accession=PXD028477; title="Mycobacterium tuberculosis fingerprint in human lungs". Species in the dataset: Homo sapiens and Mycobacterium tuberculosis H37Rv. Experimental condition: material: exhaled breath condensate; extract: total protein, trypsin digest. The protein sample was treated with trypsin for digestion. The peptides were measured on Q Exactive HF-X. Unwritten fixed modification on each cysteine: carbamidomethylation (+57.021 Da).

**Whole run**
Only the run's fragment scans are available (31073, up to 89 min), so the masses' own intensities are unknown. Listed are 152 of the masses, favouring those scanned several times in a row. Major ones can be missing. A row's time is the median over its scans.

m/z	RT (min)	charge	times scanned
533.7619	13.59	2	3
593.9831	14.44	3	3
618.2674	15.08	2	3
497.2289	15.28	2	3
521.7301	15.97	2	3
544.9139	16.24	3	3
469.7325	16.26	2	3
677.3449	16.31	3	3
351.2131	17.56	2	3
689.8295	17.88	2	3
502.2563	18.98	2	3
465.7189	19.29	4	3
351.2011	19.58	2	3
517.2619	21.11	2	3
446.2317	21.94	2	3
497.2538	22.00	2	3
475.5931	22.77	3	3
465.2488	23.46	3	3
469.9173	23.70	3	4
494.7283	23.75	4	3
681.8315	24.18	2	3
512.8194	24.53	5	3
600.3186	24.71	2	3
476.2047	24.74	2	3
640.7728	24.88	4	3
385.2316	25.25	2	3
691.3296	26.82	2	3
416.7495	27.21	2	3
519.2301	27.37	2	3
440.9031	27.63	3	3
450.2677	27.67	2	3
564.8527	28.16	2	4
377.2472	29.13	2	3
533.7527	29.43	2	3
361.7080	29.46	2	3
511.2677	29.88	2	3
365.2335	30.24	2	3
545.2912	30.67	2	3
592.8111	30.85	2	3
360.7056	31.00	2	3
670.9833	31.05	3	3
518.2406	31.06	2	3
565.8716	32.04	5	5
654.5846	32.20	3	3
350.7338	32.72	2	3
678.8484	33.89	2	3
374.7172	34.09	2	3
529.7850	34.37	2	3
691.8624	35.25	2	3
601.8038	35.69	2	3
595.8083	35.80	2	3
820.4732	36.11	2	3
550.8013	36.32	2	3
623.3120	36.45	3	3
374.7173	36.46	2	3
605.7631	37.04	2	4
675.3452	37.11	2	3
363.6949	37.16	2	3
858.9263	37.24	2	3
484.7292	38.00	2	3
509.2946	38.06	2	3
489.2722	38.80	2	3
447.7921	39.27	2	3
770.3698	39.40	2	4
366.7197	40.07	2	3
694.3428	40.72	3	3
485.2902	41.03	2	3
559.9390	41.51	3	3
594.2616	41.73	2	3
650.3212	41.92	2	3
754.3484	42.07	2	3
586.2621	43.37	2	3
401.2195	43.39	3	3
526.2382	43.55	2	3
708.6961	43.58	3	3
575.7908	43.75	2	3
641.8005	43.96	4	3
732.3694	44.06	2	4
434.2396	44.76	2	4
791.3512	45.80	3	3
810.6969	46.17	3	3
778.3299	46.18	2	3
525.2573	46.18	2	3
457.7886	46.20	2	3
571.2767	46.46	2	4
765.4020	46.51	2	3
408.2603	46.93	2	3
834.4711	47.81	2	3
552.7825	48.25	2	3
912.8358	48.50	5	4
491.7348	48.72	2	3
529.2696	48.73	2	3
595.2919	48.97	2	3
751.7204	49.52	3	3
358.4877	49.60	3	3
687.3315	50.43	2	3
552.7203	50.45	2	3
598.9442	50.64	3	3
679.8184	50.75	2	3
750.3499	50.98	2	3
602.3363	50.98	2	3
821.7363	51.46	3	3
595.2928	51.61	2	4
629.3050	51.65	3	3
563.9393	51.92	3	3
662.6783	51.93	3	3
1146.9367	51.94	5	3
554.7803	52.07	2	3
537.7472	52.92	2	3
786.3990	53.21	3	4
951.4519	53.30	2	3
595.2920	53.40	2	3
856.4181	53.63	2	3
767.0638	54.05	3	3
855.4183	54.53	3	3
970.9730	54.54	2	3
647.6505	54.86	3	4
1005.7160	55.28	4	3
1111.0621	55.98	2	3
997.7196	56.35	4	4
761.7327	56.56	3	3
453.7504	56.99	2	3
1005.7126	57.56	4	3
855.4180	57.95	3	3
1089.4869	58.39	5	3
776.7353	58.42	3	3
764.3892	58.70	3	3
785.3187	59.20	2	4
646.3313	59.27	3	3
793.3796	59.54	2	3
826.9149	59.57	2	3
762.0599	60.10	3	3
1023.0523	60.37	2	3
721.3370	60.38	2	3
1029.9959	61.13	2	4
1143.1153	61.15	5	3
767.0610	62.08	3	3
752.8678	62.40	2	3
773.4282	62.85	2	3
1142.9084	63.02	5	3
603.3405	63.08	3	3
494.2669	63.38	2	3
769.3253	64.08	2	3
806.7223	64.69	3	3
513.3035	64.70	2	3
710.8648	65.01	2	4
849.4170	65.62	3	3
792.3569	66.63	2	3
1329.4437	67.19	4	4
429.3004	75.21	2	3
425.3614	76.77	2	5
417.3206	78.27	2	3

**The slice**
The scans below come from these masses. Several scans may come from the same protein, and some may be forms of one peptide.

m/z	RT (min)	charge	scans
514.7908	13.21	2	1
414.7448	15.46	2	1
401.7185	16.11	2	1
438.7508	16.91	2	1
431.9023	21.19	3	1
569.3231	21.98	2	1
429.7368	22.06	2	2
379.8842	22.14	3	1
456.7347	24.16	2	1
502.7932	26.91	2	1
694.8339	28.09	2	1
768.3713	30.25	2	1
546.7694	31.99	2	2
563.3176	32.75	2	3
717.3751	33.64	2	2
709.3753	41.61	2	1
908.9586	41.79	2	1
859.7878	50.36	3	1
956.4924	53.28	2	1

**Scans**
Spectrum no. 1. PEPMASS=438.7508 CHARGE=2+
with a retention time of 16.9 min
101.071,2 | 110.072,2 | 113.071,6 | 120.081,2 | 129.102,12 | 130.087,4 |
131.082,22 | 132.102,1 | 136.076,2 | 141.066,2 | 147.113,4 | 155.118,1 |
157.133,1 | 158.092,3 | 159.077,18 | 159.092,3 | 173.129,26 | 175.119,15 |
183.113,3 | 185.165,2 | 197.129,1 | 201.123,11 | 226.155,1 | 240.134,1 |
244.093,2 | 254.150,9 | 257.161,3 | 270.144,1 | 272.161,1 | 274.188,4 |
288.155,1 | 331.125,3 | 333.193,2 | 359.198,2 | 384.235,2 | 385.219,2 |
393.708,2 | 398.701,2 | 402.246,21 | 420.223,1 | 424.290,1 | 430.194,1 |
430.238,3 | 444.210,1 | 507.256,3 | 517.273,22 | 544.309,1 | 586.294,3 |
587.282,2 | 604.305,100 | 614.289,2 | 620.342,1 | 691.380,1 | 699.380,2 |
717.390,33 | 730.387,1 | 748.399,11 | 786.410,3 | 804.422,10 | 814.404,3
Labelled peaks: y1 +K at 147.113; y2 +W at 333.193; y3 +S at 420.223; y4 +S at 507.256; y5 +I at 620.342; y6 +A at 691.380; y7 +G at 748.399; b3 +KGA at 257.161; b6 +ISS at 544.309; b7 +W at 730.387; y1-18 at 129.102; y1-17 at 130.087; b3-17 at 240.134; precursor-17^2+ at 430.238; immonium W at 159.092
Candidate sequences:
- KGAISSWK (90%)
From: 2-methylcitrate dehydratase (prpD, O06582, Mycobacterium tuberculosis)

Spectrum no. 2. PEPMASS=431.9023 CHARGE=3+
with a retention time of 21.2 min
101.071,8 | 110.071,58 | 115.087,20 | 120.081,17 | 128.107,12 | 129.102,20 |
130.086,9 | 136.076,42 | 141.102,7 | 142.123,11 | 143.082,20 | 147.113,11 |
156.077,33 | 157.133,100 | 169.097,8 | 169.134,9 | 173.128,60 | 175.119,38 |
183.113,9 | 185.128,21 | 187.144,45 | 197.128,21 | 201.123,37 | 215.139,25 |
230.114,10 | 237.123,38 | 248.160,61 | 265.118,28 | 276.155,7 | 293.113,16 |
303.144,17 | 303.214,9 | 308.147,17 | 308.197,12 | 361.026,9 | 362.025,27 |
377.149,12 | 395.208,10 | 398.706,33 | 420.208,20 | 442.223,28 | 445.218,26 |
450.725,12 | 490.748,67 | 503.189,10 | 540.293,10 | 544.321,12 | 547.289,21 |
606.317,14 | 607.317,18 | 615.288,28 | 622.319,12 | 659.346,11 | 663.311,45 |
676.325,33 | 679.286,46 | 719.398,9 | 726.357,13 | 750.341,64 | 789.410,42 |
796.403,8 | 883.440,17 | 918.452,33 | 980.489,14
Labelled peaks: y1 +R at 175.119; y4 +QLQ at 544.321; y5 +D at 659.346; y6 +H at 796.403; y6^2+ at 398.706; y7 +S at 883.440; y7^2+ at 442.223; y8 +P at 980.489; y8^2+ at 490.748; y9^2+ +L at 547.289; b2 +VT at 201.123; b2-18 at 183.113; a2 at 173.128; immonium Q at 101.071; immonium H at 110.071
Candidate sequences:
- VTLPSHDQLQR (99%)
From: Bifunctional glutamine synthetase adenylyltransferase/adenylyl-removing enzyme (glnE, P9WN27, Mycobacterium tuberculosis)

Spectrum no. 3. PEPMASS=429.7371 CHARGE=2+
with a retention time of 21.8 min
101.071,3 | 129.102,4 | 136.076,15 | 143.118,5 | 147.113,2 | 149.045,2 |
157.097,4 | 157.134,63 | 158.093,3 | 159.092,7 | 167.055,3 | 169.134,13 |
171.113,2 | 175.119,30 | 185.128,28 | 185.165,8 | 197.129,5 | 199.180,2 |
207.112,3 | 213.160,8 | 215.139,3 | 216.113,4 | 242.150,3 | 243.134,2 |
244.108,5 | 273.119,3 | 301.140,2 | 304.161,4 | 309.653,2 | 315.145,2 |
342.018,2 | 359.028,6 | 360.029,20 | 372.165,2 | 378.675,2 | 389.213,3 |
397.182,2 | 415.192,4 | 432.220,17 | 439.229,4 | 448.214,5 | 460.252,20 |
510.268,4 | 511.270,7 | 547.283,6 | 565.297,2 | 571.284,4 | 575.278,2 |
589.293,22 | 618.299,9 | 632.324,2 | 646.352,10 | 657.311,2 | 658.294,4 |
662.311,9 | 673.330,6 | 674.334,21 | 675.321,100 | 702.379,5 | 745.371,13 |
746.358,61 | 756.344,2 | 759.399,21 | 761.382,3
Labelled peaks: y1 +R at 175.119; y3 +VD at 389.213; y4 +A at 460.252; y5 +E at 589.293; y6 +I at 702.379; y7 +G at 759.399; b2 +VG at 157.097; y1-17 at 158.093; y2-17 at 273.119; y5-18 at 571.284; a2 at 129.102
Candidate sequences:
- VGIEAVDR (99%)
From: 2-methylcitrate dehydratase (prpD, O06582, Mycobacterium tuberculosis)
Likely co-fragmented peptide: LAGWQER, 2+, precursor 430.22. Ions: b2 at 185.128; b3 at 242.150; y2 at 304.161; y3 at 432.220; y4 at 618.299; y5 at 675.321; y6 at 746.358

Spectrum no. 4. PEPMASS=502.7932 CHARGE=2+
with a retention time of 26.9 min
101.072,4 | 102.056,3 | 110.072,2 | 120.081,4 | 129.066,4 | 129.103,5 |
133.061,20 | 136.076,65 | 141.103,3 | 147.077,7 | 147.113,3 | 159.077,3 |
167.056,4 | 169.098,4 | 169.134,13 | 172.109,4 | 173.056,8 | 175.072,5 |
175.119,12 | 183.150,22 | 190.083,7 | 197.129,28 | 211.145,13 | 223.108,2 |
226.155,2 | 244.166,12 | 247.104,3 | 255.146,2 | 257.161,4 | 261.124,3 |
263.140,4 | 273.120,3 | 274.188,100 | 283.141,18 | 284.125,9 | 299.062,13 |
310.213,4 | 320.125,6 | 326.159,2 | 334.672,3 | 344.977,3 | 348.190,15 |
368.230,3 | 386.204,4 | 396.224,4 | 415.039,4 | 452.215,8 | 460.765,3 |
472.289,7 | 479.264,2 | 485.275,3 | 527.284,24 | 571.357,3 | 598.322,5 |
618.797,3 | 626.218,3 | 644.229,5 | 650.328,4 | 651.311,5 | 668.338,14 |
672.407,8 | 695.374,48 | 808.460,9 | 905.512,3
Labelled peaks: y1 +K at 147.113; y2 +P at 244.166; y5 +PGE at 527.284; y6 +A at 598.322; y7 +P at 695.374; y7^2+ at 348.190; y8 +L at 808.460; y9 +P at 905.512; b2 +VP at 197.129; b3 +L at 310.213; y1-18 at 129.103; y2-18 at 226.155; y8-17^2+ at 396.224; a2 at 169.134; int. PGE at 284.125; int. PAPGE at 452.215; immonium E at 102.056
Candidate sequences:
- VPLPAPGEPK (99%)
From: 2-methylcitrate dehydratase (prpD, O06582, Mycobacterium tuberculosis)

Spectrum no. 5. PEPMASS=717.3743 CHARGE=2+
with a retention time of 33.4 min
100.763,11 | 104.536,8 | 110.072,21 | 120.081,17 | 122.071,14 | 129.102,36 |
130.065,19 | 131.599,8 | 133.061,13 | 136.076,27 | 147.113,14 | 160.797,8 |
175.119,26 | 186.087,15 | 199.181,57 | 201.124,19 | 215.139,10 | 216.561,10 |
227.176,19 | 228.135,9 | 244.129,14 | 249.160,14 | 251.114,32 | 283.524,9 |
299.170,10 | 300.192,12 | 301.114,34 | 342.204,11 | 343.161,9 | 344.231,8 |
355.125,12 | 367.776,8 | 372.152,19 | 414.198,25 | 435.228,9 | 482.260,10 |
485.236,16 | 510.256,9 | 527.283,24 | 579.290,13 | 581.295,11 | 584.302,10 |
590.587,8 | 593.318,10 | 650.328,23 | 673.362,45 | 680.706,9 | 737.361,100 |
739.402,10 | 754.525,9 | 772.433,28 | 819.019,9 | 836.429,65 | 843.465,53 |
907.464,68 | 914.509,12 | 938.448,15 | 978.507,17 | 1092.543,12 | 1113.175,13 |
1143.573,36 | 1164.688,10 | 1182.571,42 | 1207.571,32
Labelled peaks: y1 +R at 175.119; y5 at 579.290; y6 +A at 650.328; y7 +S at 737.361; y8 +V at 836.429; y9 +A at 907.464; y10 +A at 978.507; y11 +N at 1092.543; y12 +D at 1207.571; b2 +II at 227.176; b3 +D at 342.204; b5 +NA at 527.283; y7-64 at 673.362; y8-64 at 772.433; y9-64 at 843.465; y10-64 at 914.509; y12-64 at 1143.573; b5-17 at 510.256; b6-17 at 581.295; a2 at 199.181; int. DNA at 301.114; int. IDN at 343.161; int. DNAA at 372.152; int. IDNA at 414.198
Candidate sequences:
- IIDNAAVSAASM[Oxidation]VR (99%)
From: 2-methylcitrate dehydratase (prpD, O06582, Mycobacterium tuberculosis)

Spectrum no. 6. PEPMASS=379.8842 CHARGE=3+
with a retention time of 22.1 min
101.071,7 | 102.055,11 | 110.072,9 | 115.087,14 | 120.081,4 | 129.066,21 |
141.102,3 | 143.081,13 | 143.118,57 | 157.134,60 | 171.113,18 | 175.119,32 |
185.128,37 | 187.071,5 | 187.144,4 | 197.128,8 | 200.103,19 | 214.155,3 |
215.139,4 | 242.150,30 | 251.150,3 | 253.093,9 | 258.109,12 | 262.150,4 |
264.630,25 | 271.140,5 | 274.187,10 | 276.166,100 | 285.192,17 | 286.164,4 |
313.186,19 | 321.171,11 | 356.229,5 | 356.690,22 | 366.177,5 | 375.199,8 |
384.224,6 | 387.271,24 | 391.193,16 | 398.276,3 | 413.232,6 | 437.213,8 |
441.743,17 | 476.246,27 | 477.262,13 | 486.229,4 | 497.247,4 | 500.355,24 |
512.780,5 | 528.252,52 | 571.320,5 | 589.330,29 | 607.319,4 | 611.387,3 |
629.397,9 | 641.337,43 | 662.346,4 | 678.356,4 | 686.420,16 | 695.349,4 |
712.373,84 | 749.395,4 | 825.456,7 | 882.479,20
Labelled peaks: y1 +R at 175.119; y2 +T at 276.166; y3 +D at 391.193; y4 +H at 528.252; y4^2+ at 264.630; y5 +L at 641.337; y5^2+ at 321.171; y6 +A at 712.373; y6^2+ at 356.690; y7 +I at 825.456; y7^2+ at 413.232; y8 +G at 882.479; y8^2+ at 441.743; y9^2+ +A at 477.262; y10^2+ +A at 512.780; b2 +IA at 185.128; b4 +AG at 313.186; y6-17 at 695.349; a2 at 157.134; a4 at 285.192; int. AA-28 at 115.087; int. AA at 143.081; int. GI-28 at 143.118; int. GI at 171.113; int. AAG at 200.103; int. AGI at 242.150; int. LH at 251.150; int. HD at 253.093; int. LHD at 366.177; int. ALHD at 437.213; immonium H at 110.072
Candidate sequences:
- IAAGIALHDTR (99%)
From: ESX-3 secretion system ATPase EccB3 (eccB3, P9WNR3, Mycobacterium tuberculosis)
Likely co-fragmented peptide: AGEILVR, 2+, precursor 379.23. Ions: b2 at 129.066; b3 at 258.109; y2 at 274.187; y3 at 387.271; y4 at 500.355; y5 at 629.397; y6 at 686.420

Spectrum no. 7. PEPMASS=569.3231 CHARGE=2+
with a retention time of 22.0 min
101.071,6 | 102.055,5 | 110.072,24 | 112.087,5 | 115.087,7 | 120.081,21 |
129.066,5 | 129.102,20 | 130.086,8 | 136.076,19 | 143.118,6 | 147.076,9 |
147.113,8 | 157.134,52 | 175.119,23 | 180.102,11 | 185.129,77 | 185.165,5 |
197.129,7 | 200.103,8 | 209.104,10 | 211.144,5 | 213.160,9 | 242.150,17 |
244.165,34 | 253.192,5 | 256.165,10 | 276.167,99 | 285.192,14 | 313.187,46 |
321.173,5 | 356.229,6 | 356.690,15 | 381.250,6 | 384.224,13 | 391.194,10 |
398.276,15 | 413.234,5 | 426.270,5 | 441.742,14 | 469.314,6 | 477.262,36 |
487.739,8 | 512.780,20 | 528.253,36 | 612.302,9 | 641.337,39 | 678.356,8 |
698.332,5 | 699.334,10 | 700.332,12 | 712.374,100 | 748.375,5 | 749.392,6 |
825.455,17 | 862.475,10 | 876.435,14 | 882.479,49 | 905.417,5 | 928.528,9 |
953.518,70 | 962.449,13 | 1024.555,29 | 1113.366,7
The same neutral mass as scan 6, at another charge and at about the same time. Recurring here: scan 6's y6, y6^2+, y7, y7^2+, y8, y8^2+, y9^2+ and y10^2+.
Labelled peaks: y1 +R at 175.119; y2 +T at 276.167; y3 +D at 391.194; y4 +H at 528.253; y5 +L at 641.337; y5^2+ at 321.173; y6 +A at 712.374; y6^2+ at 356.690; y7 +I at 825.455; y7^2+ at 413.234; y8 +G at 882.479; y8^2+ at 441.742; y9 +A at 953.518; y9^2+ at 477.262; y10 +A at 1024.555; y10^2+ at 512.780; b2 +IA at 185.129; b3 +A at 256.165; b4 +G at 313.187; b5 +I at 426.270; b9 at 862.475; a2 at 157.134; a4 at 285.192; a5 at 398.276; int. AG-28 at 101.071; int. AG at 129.066; int. AAG at 200.103; int. AGI at 242.150; immonium H at 110.072; immonium R-17 at 112.087
Candidate sequences:
- IAAGIALHDTR (99%)
From: ESX-3 secretion system ATPase EccB3 (eccB3, P9WNR3, Mycobacterium tuberculosis)

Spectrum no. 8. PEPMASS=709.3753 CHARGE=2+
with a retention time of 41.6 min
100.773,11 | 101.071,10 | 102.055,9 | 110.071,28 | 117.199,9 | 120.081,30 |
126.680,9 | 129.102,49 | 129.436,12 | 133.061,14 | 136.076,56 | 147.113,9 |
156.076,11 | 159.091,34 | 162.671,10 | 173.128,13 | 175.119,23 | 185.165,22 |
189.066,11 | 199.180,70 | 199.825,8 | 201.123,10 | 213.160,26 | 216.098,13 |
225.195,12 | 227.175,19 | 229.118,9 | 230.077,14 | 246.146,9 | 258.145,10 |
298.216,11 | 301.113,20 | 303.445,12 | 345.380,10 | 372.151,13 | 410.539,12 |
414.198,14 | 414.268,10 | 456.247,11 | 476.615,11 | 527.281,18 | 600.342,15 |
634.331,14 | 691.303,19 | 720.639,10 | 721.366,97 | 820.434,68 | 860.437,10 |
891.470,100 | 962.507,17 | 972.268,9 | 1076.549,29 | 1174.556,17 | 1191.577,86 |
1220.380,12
Compared with scan 5, this peptide measures about 16.00 Da lighter. Recurring here: that scan's b2, b5 and y1. Moved by the same mass: that scan's y6 to 634.331, y7 to 721.366, y8 to 820.434, y9 to 891.470, y10 to 962.507.
Labelled peaks: y1 +R at 175.119; y6 at 634.331; y7 +S at 721.366; y8 +V at 820.434; y9 +A at 891.470; y10 +A at 962.507; y11 +N at 1076.549; y12 +D at 1191.577; b2 +II at 227.175; b4 +DN at 456.247; b5 +A at 527.281; y12-17 at 1174.556; a2 at 199.180; int. ID-28 at 201.123; int. ID at 229.118; int. DN at 230.077; int. AVS at 258.145; int. DNA at 301.113; int. DNAA at 372.151; int. IDNA at 414.198
Candidate sequences:
- IIDNAAVSAASMVR (99%)
From: 2-methylcitrate dehydratase (prpD, O06582, Mycobacterium tuberculosis)

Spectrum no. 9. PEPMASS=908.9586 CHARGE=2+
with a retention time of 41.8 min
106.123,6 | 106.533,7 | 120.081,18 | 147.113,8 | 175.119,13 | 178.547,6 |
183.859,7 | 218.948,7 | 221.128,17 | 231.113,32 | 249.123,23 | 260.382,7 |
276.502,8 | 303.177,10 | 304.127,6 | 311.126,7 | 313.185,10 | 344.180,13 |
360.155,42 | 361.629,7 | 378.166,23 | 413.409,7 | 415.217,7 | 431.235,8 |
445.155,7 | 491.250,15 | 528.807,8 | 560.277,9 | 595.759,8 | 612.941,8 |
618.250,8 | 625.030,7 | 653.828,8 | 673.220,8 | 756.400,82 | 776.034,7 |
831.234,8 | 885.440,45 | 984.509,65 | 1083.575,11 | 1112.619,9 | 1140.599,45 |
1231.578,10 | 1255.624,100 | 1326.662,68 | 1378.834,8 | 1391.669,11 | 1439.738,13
Labelled peaks: y1 +R at 175.119; y2 +Q at 303.177; y3 +Q at 431.235; y4 +E at 560.277; y6 +PV at 756.400; y7 +E at 885.440; y8 +V at 984.509; y9 +V at 1083.575; y10 +G at 1140.599; y11 +D at 1255.624; y12 +A at 1326.662; y13 +L at 1439.738; b2 +FT at 249.123; b3 +E at 378.166; b4 +L at 491.250; b2-18 at 231.113; b3-18 at 360.155; a2 at 221.128; int. TEL at 344.180; int. TELA at 415.217; immonium F at 120.081
Candidate sequences:
- FTELADGVVEPVEQQR (99%)
From: 2-methylcitrate dehydratase (prpD, O06582, Mycobacterium tuberculosis)

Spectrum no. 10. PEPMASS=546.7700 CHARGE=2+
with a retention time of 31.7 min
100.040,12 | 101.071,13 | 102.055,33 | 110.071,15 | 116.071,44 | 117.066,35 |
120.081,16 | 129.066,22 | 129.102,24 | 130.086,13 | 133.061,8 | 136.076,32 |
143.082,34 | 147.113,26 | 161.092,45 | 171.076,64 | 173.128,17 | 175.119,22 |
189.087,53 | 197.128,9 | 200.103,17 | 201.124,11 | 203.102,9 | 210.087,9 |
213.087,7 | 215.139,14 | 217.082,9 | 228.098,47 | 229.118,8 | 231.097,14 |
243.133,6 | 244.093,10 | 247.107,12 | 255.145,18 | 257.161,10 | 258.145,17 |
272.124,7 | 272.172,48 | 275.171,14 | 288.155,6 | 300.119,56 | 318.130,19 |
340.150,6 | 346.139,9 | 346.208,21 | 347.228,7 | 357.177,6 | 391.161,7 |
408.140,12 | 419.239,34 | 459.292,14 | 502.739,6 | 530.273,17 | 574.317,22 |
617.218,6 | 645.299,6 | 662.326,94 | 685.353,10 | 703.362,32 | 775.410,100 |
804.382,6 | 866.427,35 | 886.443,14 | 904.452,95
Labelled peaks: y1 +R at 175.119; y2 +P at 272.172; y3 +F at 419.239; y5 +DQ at 662.326; y6 +L at 775.410; y7 +E at 904.452; b2 +ST at 189.087; b3 +E at 318.130; y2-17 at 255.145; y4-17 at 530.273; y5-17 at 645.299; y7-18 at 886.443; b2-18 at 171.076; b3-18 at 300.119; a2 at 161.092; int. LD-28 at 201.124; int. TE-28 at 203.102; int. TE-18 at 213.087; int. EL-28 at 215.139; int. LD at 229.118; int. TE at 231.097; int. EL at 243.133; int. DQ at 244.093; int. LDQ at 357.177; int. DQF at 391.161; immonium Q at 101.071; immonium E at 102.055; immonium F at 120.081
Candidate sequences:
- STELDQFPR (99%)
From: ESX-3 secretion system ATPase EccB3 (eccB3, P9WNR3, Mycobacterium tuberculosis)

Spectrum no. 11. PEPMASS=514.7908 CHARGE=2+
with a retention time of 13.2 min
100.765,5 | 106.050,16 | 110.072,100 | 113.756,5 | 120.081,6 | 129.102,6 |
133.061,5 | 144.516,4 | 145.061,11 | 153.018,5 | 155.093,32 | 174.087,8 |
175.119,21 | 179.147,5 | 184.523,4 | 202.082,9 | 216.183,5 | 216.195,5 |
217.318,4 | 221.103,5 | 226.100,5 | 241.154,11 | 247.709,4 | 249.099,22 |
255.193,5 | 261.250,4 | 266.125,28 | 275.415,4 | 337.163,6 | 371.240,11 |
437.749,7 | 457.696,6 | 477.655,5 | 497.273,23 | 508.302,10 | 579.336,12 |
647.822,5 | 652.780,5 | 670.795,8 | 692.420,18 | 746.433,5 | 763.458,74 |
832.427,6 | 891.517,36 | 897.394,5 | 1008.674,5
Labelled peaks: y1 +R at 175.119; y3 +PV at 371.240; y4 +H at 508.302; y5 +A at 579.336; y6 +L at 692.420; y7 +A at 763.458; y8 +Q at 891.517; b2 +HQ at 266.125; b3 +A at 337.163; y7-17 at 746.433; y8-17^2+ at 437.749; b2-17 at 249.099; immonium H at 110.072
Candidate sequences:
- HQALAHPVR (99%)
From: 2-methylcitrate dehydratase (prpD, O06582, Mycobacterium tuberculosis)

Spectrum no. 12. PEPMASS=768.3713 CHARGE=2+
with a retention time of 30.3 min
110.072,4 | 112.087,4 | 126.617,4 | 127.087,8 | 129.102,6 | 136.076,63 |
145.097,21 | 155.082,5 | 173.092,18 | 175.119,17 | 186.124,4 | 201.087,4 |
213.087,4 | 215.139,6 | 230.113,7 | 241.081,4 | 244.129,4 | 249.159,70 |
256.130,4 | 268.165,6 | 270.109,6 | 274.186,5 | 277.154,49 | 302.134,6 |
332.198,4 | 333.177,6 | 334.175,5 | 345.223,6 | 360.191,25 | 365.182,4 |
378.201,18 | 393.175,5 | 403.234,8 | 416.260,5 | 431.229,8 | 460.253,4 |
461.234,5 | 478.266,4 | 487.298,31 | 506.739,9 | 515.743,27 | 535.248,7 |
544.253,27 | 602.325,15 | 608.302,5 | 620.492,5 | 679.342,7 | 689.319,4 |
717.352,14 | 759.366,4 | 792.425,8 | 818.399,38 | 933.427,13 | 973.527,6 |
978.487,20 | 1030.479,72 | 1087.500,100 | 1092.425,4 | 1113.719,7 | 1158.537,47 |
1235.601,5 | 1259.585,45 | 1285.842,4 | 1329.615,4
Labelled peaks: y1 +R at 175.119; y2 +V at 274.186; y3 +A at 345.223; y4 +A at 416.260; y5 +A at 487.298; y6 +D at 602.325; y7 +D at 717.352; y8 +T at 818.399; y9 +D at 933.427; y10 +P at 1030.479; y10^2+ at 515.743; y11 +G at 1087.500; y11^2+ at 544.253; y12 +A at 1158.537; y13 +T at 1259.585; b2 +YL at 277.154; b3 +T at 378.201; y10-18^2+ at 506.739; y11-18^2+ at 535.248; b3-18 at 360.191; b4-18 at 431.229; a2 at 249.159; precursor-18^2+ at 759.366; int. GP-28 at 127.087; int. GP at 155.082; int. PD at 213.087; int. LT at 215.139; int. TAG at 230.113; int. GPD at 270.109; immonium R-17 at 112.087; immonium Y at 136.076
Candidate sequences:
- YLTAGPDTDDAAAVR (99%)
From: RNA helicase (rhlE, O05855, Mycobacterium tuberculosis)
Likely co-fragmented peptide: TAEEQGELAFQDAK, 2+, precursor 768.86. Ions: b2 at 173.092; b3 at 302.134; y3 at 333.177; y4 at 461.234; y5 at 608.302; y6 at 679.342; y7 at 792.425; y9 at 978.487

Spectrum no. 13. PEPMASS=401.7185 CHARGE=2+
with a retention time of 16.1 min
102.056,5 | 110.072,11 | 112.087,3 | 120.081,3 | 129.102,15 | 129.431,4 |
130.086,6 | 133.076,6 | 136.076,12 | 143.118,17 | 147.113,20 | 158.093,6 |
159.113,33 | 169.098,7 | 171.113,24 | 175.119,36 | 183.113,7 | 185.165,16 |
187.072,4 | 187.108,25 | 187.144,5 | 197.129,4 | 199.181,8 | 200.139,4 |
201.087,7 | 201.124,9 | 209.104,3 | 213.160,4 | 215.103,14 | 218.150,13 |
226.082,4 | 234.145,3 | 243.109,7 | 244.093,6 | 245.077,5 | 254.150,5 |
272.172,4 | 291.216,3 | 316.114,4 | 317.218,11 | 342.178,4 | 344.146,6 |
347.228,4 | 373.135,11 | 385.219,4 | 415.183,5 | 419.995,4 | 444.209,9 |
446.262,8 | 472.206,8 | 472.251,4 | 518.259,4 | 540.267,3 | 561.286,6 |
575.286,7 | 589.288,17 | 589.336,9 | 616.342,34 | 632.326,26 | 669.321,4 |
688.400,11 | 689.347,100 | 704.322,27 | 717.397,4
Labelled peaks: y1 +K at 147.113; y2 +A at 218.150; y3 +V at 317.218; y4 +E at 446.262; y5 +D at 561.286; y6 +A at 632.326; y7 +G at 689.347; b2 +LG at 171.113; y1-18 at 129.102; y1-17 at 130.086; y2-18 at 200.139; y2-17 at 201.124; a2 at 143.118; int. GAD at 244.093; int. ADE at 316.114; int. DEV at 344.146; int. GADE at 373.135; int. ADEV at 415.183; immonium E at 102.056
Candidate sequences:
- LGADEVAK (99%)
From: ESX-3 secretion system ATPase EccB3 (eccB3, P9WNR3, Mycobacterium tuberculosis)

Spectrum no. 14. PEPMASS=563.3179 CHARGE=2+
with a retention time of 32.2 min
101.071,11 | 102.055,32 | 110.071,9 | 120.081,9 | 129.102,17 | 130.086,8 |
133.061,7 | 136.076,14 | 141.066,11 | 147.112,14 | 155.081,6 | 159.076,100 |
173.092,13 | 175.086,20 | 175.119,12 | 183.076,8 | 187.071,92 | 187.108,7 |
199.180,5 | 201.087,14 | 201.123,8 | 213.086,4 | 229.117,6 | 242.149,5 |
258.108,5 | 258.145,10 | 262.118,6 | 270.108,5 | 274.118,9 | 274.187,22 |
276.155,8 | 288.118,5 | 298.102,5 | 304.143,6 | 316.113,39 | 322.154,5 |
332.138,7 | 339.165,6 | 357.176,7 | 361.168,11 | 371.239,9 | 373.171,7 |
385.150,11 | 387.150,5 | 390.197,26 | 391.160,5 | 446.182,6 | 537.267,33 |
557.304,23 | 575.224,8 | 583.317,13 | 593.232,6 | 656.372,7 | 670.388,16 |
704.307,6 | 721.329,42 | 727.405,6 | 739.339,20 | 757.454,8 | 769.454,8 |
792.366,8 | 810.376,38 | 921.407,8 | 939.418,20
Labelled peaks: y1 +R at 175.119; y2 +V at 274.187; y5 +PAD at 557.304; y6 +V at 656.372; y7 +L at 769.454; b2 +VE at 229.117; b3 +Q at 357.176; b3-18 at 339.165; a2 at 201.123; immonium Q at 101.071; immonium E at 102.055
Candidate sequences:
- VEQLVPADVR (90%)
From: Bifunctional glutamine synthetase adenylyltransferase/adenylyl-removing enzyme (glnE, P9WN27, Mycobacterium tuberculosis)

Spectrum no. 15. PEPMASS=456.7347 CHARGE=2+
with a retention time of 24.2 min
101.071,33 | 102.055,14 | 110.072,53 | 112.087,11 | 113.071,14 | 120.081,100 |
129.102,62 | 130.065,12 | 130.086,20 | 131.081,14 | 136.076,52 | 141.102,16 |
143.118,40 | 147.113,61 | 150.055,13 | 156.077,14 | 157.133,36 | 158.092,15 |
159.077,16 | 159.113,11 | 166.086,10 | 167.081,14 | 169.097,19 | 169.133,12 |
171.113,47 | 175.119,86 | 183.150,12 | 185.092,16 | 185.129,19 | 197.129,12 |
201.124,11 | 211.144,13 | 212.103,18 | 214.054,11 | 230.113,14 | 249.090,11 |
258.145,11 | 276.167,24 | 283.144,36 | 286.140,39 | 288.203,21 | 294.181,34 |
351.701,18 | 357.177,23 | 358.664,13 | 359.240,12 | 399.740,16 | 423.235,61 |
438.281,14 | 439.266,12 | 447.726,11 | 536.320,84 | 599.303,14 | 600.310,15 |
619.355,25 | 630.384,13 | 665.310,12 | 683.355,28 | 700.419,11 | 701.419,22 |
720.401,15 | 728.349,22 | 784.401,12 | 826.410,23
Labelled peaks: y1 +R at 175.119; y2 +T at 276.167; y3 +F at 423.235; y4 +I at 536.320; y5 +M[Oxidation] at 683.355; y6 +T at 784.401; b3 +GAT at 230.113; y1-17 at 158.092; y5-64 at 619.355; y6-64 at 720.401; b3-18 at 212.103; a2 at 101.071; precursor-18^2+ at 447.726; immonium R-17 at 112.087; immonium F at 120.081
Candidate sequences:
- GATM[Oxidation]IFTR (99%)
From: RNA helicase (rhlE, O05855, Mycobacterium tuberculosis)

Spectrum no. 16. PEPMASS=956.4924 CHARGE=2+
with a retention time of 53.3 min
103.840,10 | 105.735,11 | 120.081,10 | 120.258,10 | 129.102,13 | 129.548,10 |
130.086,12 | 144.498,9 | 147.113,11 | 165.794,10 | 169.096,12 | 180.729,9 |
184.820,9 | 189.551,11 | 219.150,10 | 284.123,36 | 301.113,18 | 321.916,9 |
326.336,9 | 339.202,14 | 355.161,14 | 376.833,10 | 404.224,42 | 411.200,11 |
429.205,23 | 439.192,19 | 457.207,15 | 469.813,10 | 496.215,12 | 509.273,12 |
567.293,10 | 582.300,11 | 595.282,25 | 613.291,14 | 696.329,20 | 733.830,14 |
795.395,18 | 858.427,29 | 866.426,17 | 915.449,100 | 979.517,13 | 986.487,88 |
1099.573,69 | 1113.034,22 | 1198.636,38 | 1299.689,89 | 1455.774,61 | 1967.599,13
Labelled peaks: y4 at 404.224; y8 at 858.427; y9 +G at 915.449; y10 +A at 986.487; y11 +I at 1099.573; y12 +V at 1198.636; y13 +T at 1299.689; y15 +GV at 1455.774; b4 at 301.113; b6 +GV at 457.207; b8 +GV at 613.291; b6-18 at 439.192; b7-18 at 496.215; b8-18 at 595.282; b9-18 at 696.329; b10-18 at 795.395; b12-18 at 979.517; a6 at 429.205; int. IAGP at 339.202
Candidate sequences:
- GGADGVGVTVIAGPLEDTGAR (90%)
From: ESX-3 secretion system ATPase EccB3 (eccB3, P9WNR3, Mycobacterium tuberculosis)

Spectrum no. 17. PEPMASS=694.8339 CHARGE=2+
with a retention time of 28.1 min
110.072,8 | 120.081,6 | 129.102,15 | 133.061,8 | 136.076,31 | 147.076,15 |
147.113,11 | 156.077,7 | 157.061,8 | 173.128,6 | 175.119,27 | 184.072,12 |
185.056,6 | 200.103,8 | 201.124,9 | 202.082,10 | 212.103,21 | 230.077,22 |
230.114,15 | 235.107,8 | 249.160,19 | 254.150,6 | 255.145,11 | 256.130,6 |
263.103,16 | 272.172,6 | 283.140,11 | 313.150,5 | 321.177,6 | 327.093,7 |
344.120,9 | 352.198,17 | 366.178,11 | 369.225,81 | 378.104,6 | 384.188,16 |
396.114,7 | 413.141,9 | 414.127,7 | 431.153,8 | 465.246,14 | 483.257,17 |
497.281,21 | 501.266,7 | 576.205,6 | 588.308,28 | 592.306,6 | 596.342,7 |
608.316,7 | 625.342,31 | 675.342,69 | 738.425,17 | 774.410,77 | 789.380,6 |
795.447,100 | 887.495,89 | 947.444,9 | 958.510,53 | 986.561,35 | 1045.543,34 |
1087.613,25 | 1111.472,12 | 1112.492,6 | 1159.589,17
Labelled peaks: y1 +R at 175.119; y2 +P at 272.172; y3 +P at 369.225; y4 +Q at 497.281; y5 +Q at 625.342; y6 +L at 738.425; y7 +G at 795.447; y8 +Y at 958.510; y9 +S at 1045.543; y10 +N at 1159.589; b2 +NN[Deamidated] at 230.077; b3 +N at 344.120; b4 +S at 431.153; y2-17 at 255.145; y3-17 at 352.198; y5-17 at 608.316; b3-17 at 327.093; b4-18 at 413.141; b4-17 at 414.127; b5-18 at 576.205; a2 at 202.082; immonium Y at 136.076
Candidate sequences:
- NN[Deamidated]NSYGLQQPPR (65%)
- N[Deamidated]NNSYGLQQPPR (35%)
These differ only in where the modification sits.
From: ESX-3 secretion system ATPase EccB3 (eccB3, P9WNR3, Mycobacterium tuberculosis)

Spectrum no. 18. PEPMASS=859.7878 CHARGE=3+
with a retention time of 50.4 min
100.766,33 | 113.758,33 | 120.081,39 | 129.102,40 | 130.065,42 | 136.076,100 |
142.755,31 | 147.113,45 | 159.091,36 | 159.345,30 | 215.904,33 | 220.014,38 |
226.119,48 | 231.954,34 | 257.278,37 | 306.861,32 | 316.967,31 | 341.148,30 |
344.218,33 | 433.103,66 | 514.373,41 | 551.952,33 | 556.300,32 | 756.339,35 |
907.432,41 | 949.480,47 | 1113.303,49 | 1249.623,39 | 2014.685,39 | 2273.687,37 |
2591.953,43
Labelled peaks: none
Candidate sequences: unassigned

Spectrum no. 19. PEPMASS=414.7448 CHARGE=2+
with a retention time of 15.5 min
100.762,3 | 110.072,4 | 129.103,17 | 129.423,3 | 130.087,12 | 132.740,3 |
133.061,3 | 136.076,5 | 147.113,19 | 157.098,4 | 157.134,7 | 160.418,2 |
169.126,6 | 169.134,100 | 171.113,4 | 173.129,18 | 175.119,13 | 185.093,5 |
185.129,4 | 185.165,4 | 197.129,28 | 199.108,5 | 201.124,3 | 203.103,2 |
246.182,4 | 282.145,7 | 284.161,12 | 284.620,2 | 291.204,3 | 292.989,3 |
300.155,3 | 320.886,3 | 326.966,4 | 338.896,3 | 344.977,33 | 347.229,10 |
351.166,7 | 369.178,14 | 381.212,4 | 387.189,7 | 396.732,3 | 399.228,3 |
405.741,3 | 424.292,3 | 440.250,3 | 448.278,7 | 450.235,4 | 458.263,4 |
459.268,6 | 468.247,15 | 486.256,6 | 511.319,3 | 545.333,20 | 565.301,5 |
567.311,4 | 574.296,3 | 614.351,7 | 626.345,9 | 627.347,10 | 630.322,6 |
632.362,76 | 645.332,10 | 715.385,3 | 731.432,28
Labelled peaks: y1 +K at 147.113; y2 +V at 246.182; y3 +T at 347.229; y4 +T at 448.278; y5 +P at 545.333; y6 +S at 632.362; y7 +V at 731.432; b2 +PV at 197.129; b3 +S at 284.161; b4 +P at 381.212; y1-18 at 129.103; y1-17 at 130.087; y6-18 at 614.351; b6-18 at 565.301; a2 at 169.134; precursor-18^2+ at 405.741; int. SP-28 at 157.098; int. PT-28 at 171.113; int. TV-28 at 173.129; int. SP at 185.093; int. PT at 199.108; int. TV at 201.124; int. TT at 203.103; int. PTT-18 at 282.145; int. PTT at 300.155; int. SPTT at 387.189; int. PTTV at 399.228
Candidate sequences:
- PVSPTTVK (99%)
From: ESX-3 secretion system ATPase EccB3 (eccB3, P9WNR3, Mycobacterium tuberculosis)

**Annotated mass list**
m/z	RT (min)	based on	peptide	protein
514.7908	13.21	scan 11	HQALAHPVR	prpD
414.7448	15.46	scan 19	PVSPTTVK	eccB3
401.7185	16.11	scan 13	LGADEVAK	eccB3
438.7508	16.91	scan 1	KGAISSWK	prpD
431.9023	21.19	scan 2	VTLPSHDQLQR	glnE
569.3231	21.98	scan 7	IAAGIALHDTR	eccB3
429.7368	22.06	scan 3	VGIEAVDR	prpD
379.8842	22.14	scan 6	IAAGIALHDTR	eccB3
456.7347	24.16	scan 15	GATM[Oxidation]IFTR	rhlE
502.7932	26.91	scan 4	VPLPAPGEPK	prpD
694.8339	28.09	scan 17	NN[Deamidated]NSYGLQQPPR (site uncertain)	eccB3
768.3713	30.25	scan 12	YLTAGPDTDDAAAVR	rhlE
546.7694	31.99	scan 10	STELDQFPR	eccB3
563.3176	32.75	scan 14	VEQLVPADVR	glnE
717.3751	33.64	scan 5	IIDNAAVSAASM[Oxidation]VR	prpD
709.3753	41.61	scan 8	IIDNAAVSAASMVR	prpD
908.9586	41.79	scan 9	FTELADGVVEPVEQQR	prpD
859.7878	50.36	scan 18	not assigned	-
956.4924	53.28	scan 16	GGADGVGVTVIAGPLEDTGAR	eccB3

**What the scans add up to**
- Scans 1, 3, 4, 5, 8, 9 and 11: 6 peptides of 2-methylcitrate dehydratase (prpD, O06582, Mycobacterium tuberculosis). These scans cover residues 72-85, 93-101, 233-240, 250-257, 289-298 and 471-486 of its 526 residues.
- Scans 2 and 14: 2 peptides of Bifunctional glutamine synthetase adenylyltransferase/adenylyl-removing enzyme (glnE, P9WN27, Mycobacterium tuberculosis). These scans cover residues 119-129 and 342-351 of its 994 residues.
- Scans 6, 7, 10, 13, 16, 17 and 19: 6 peptides of ESX-3 secretion system ATPase EccB3 (eccB3, P9WNR3, Mycobacterium tuberculosis). These scans cover residues 52-62, 139-155, 190-210 and 339-358 of its 538 residues.
- Scans 12 and 15: 2 peptides of RNA helicase (rhlE, O05855, Mycobacterium tuberculosis). These scans cover residues 110-124 and 271-278 of its 527 residues.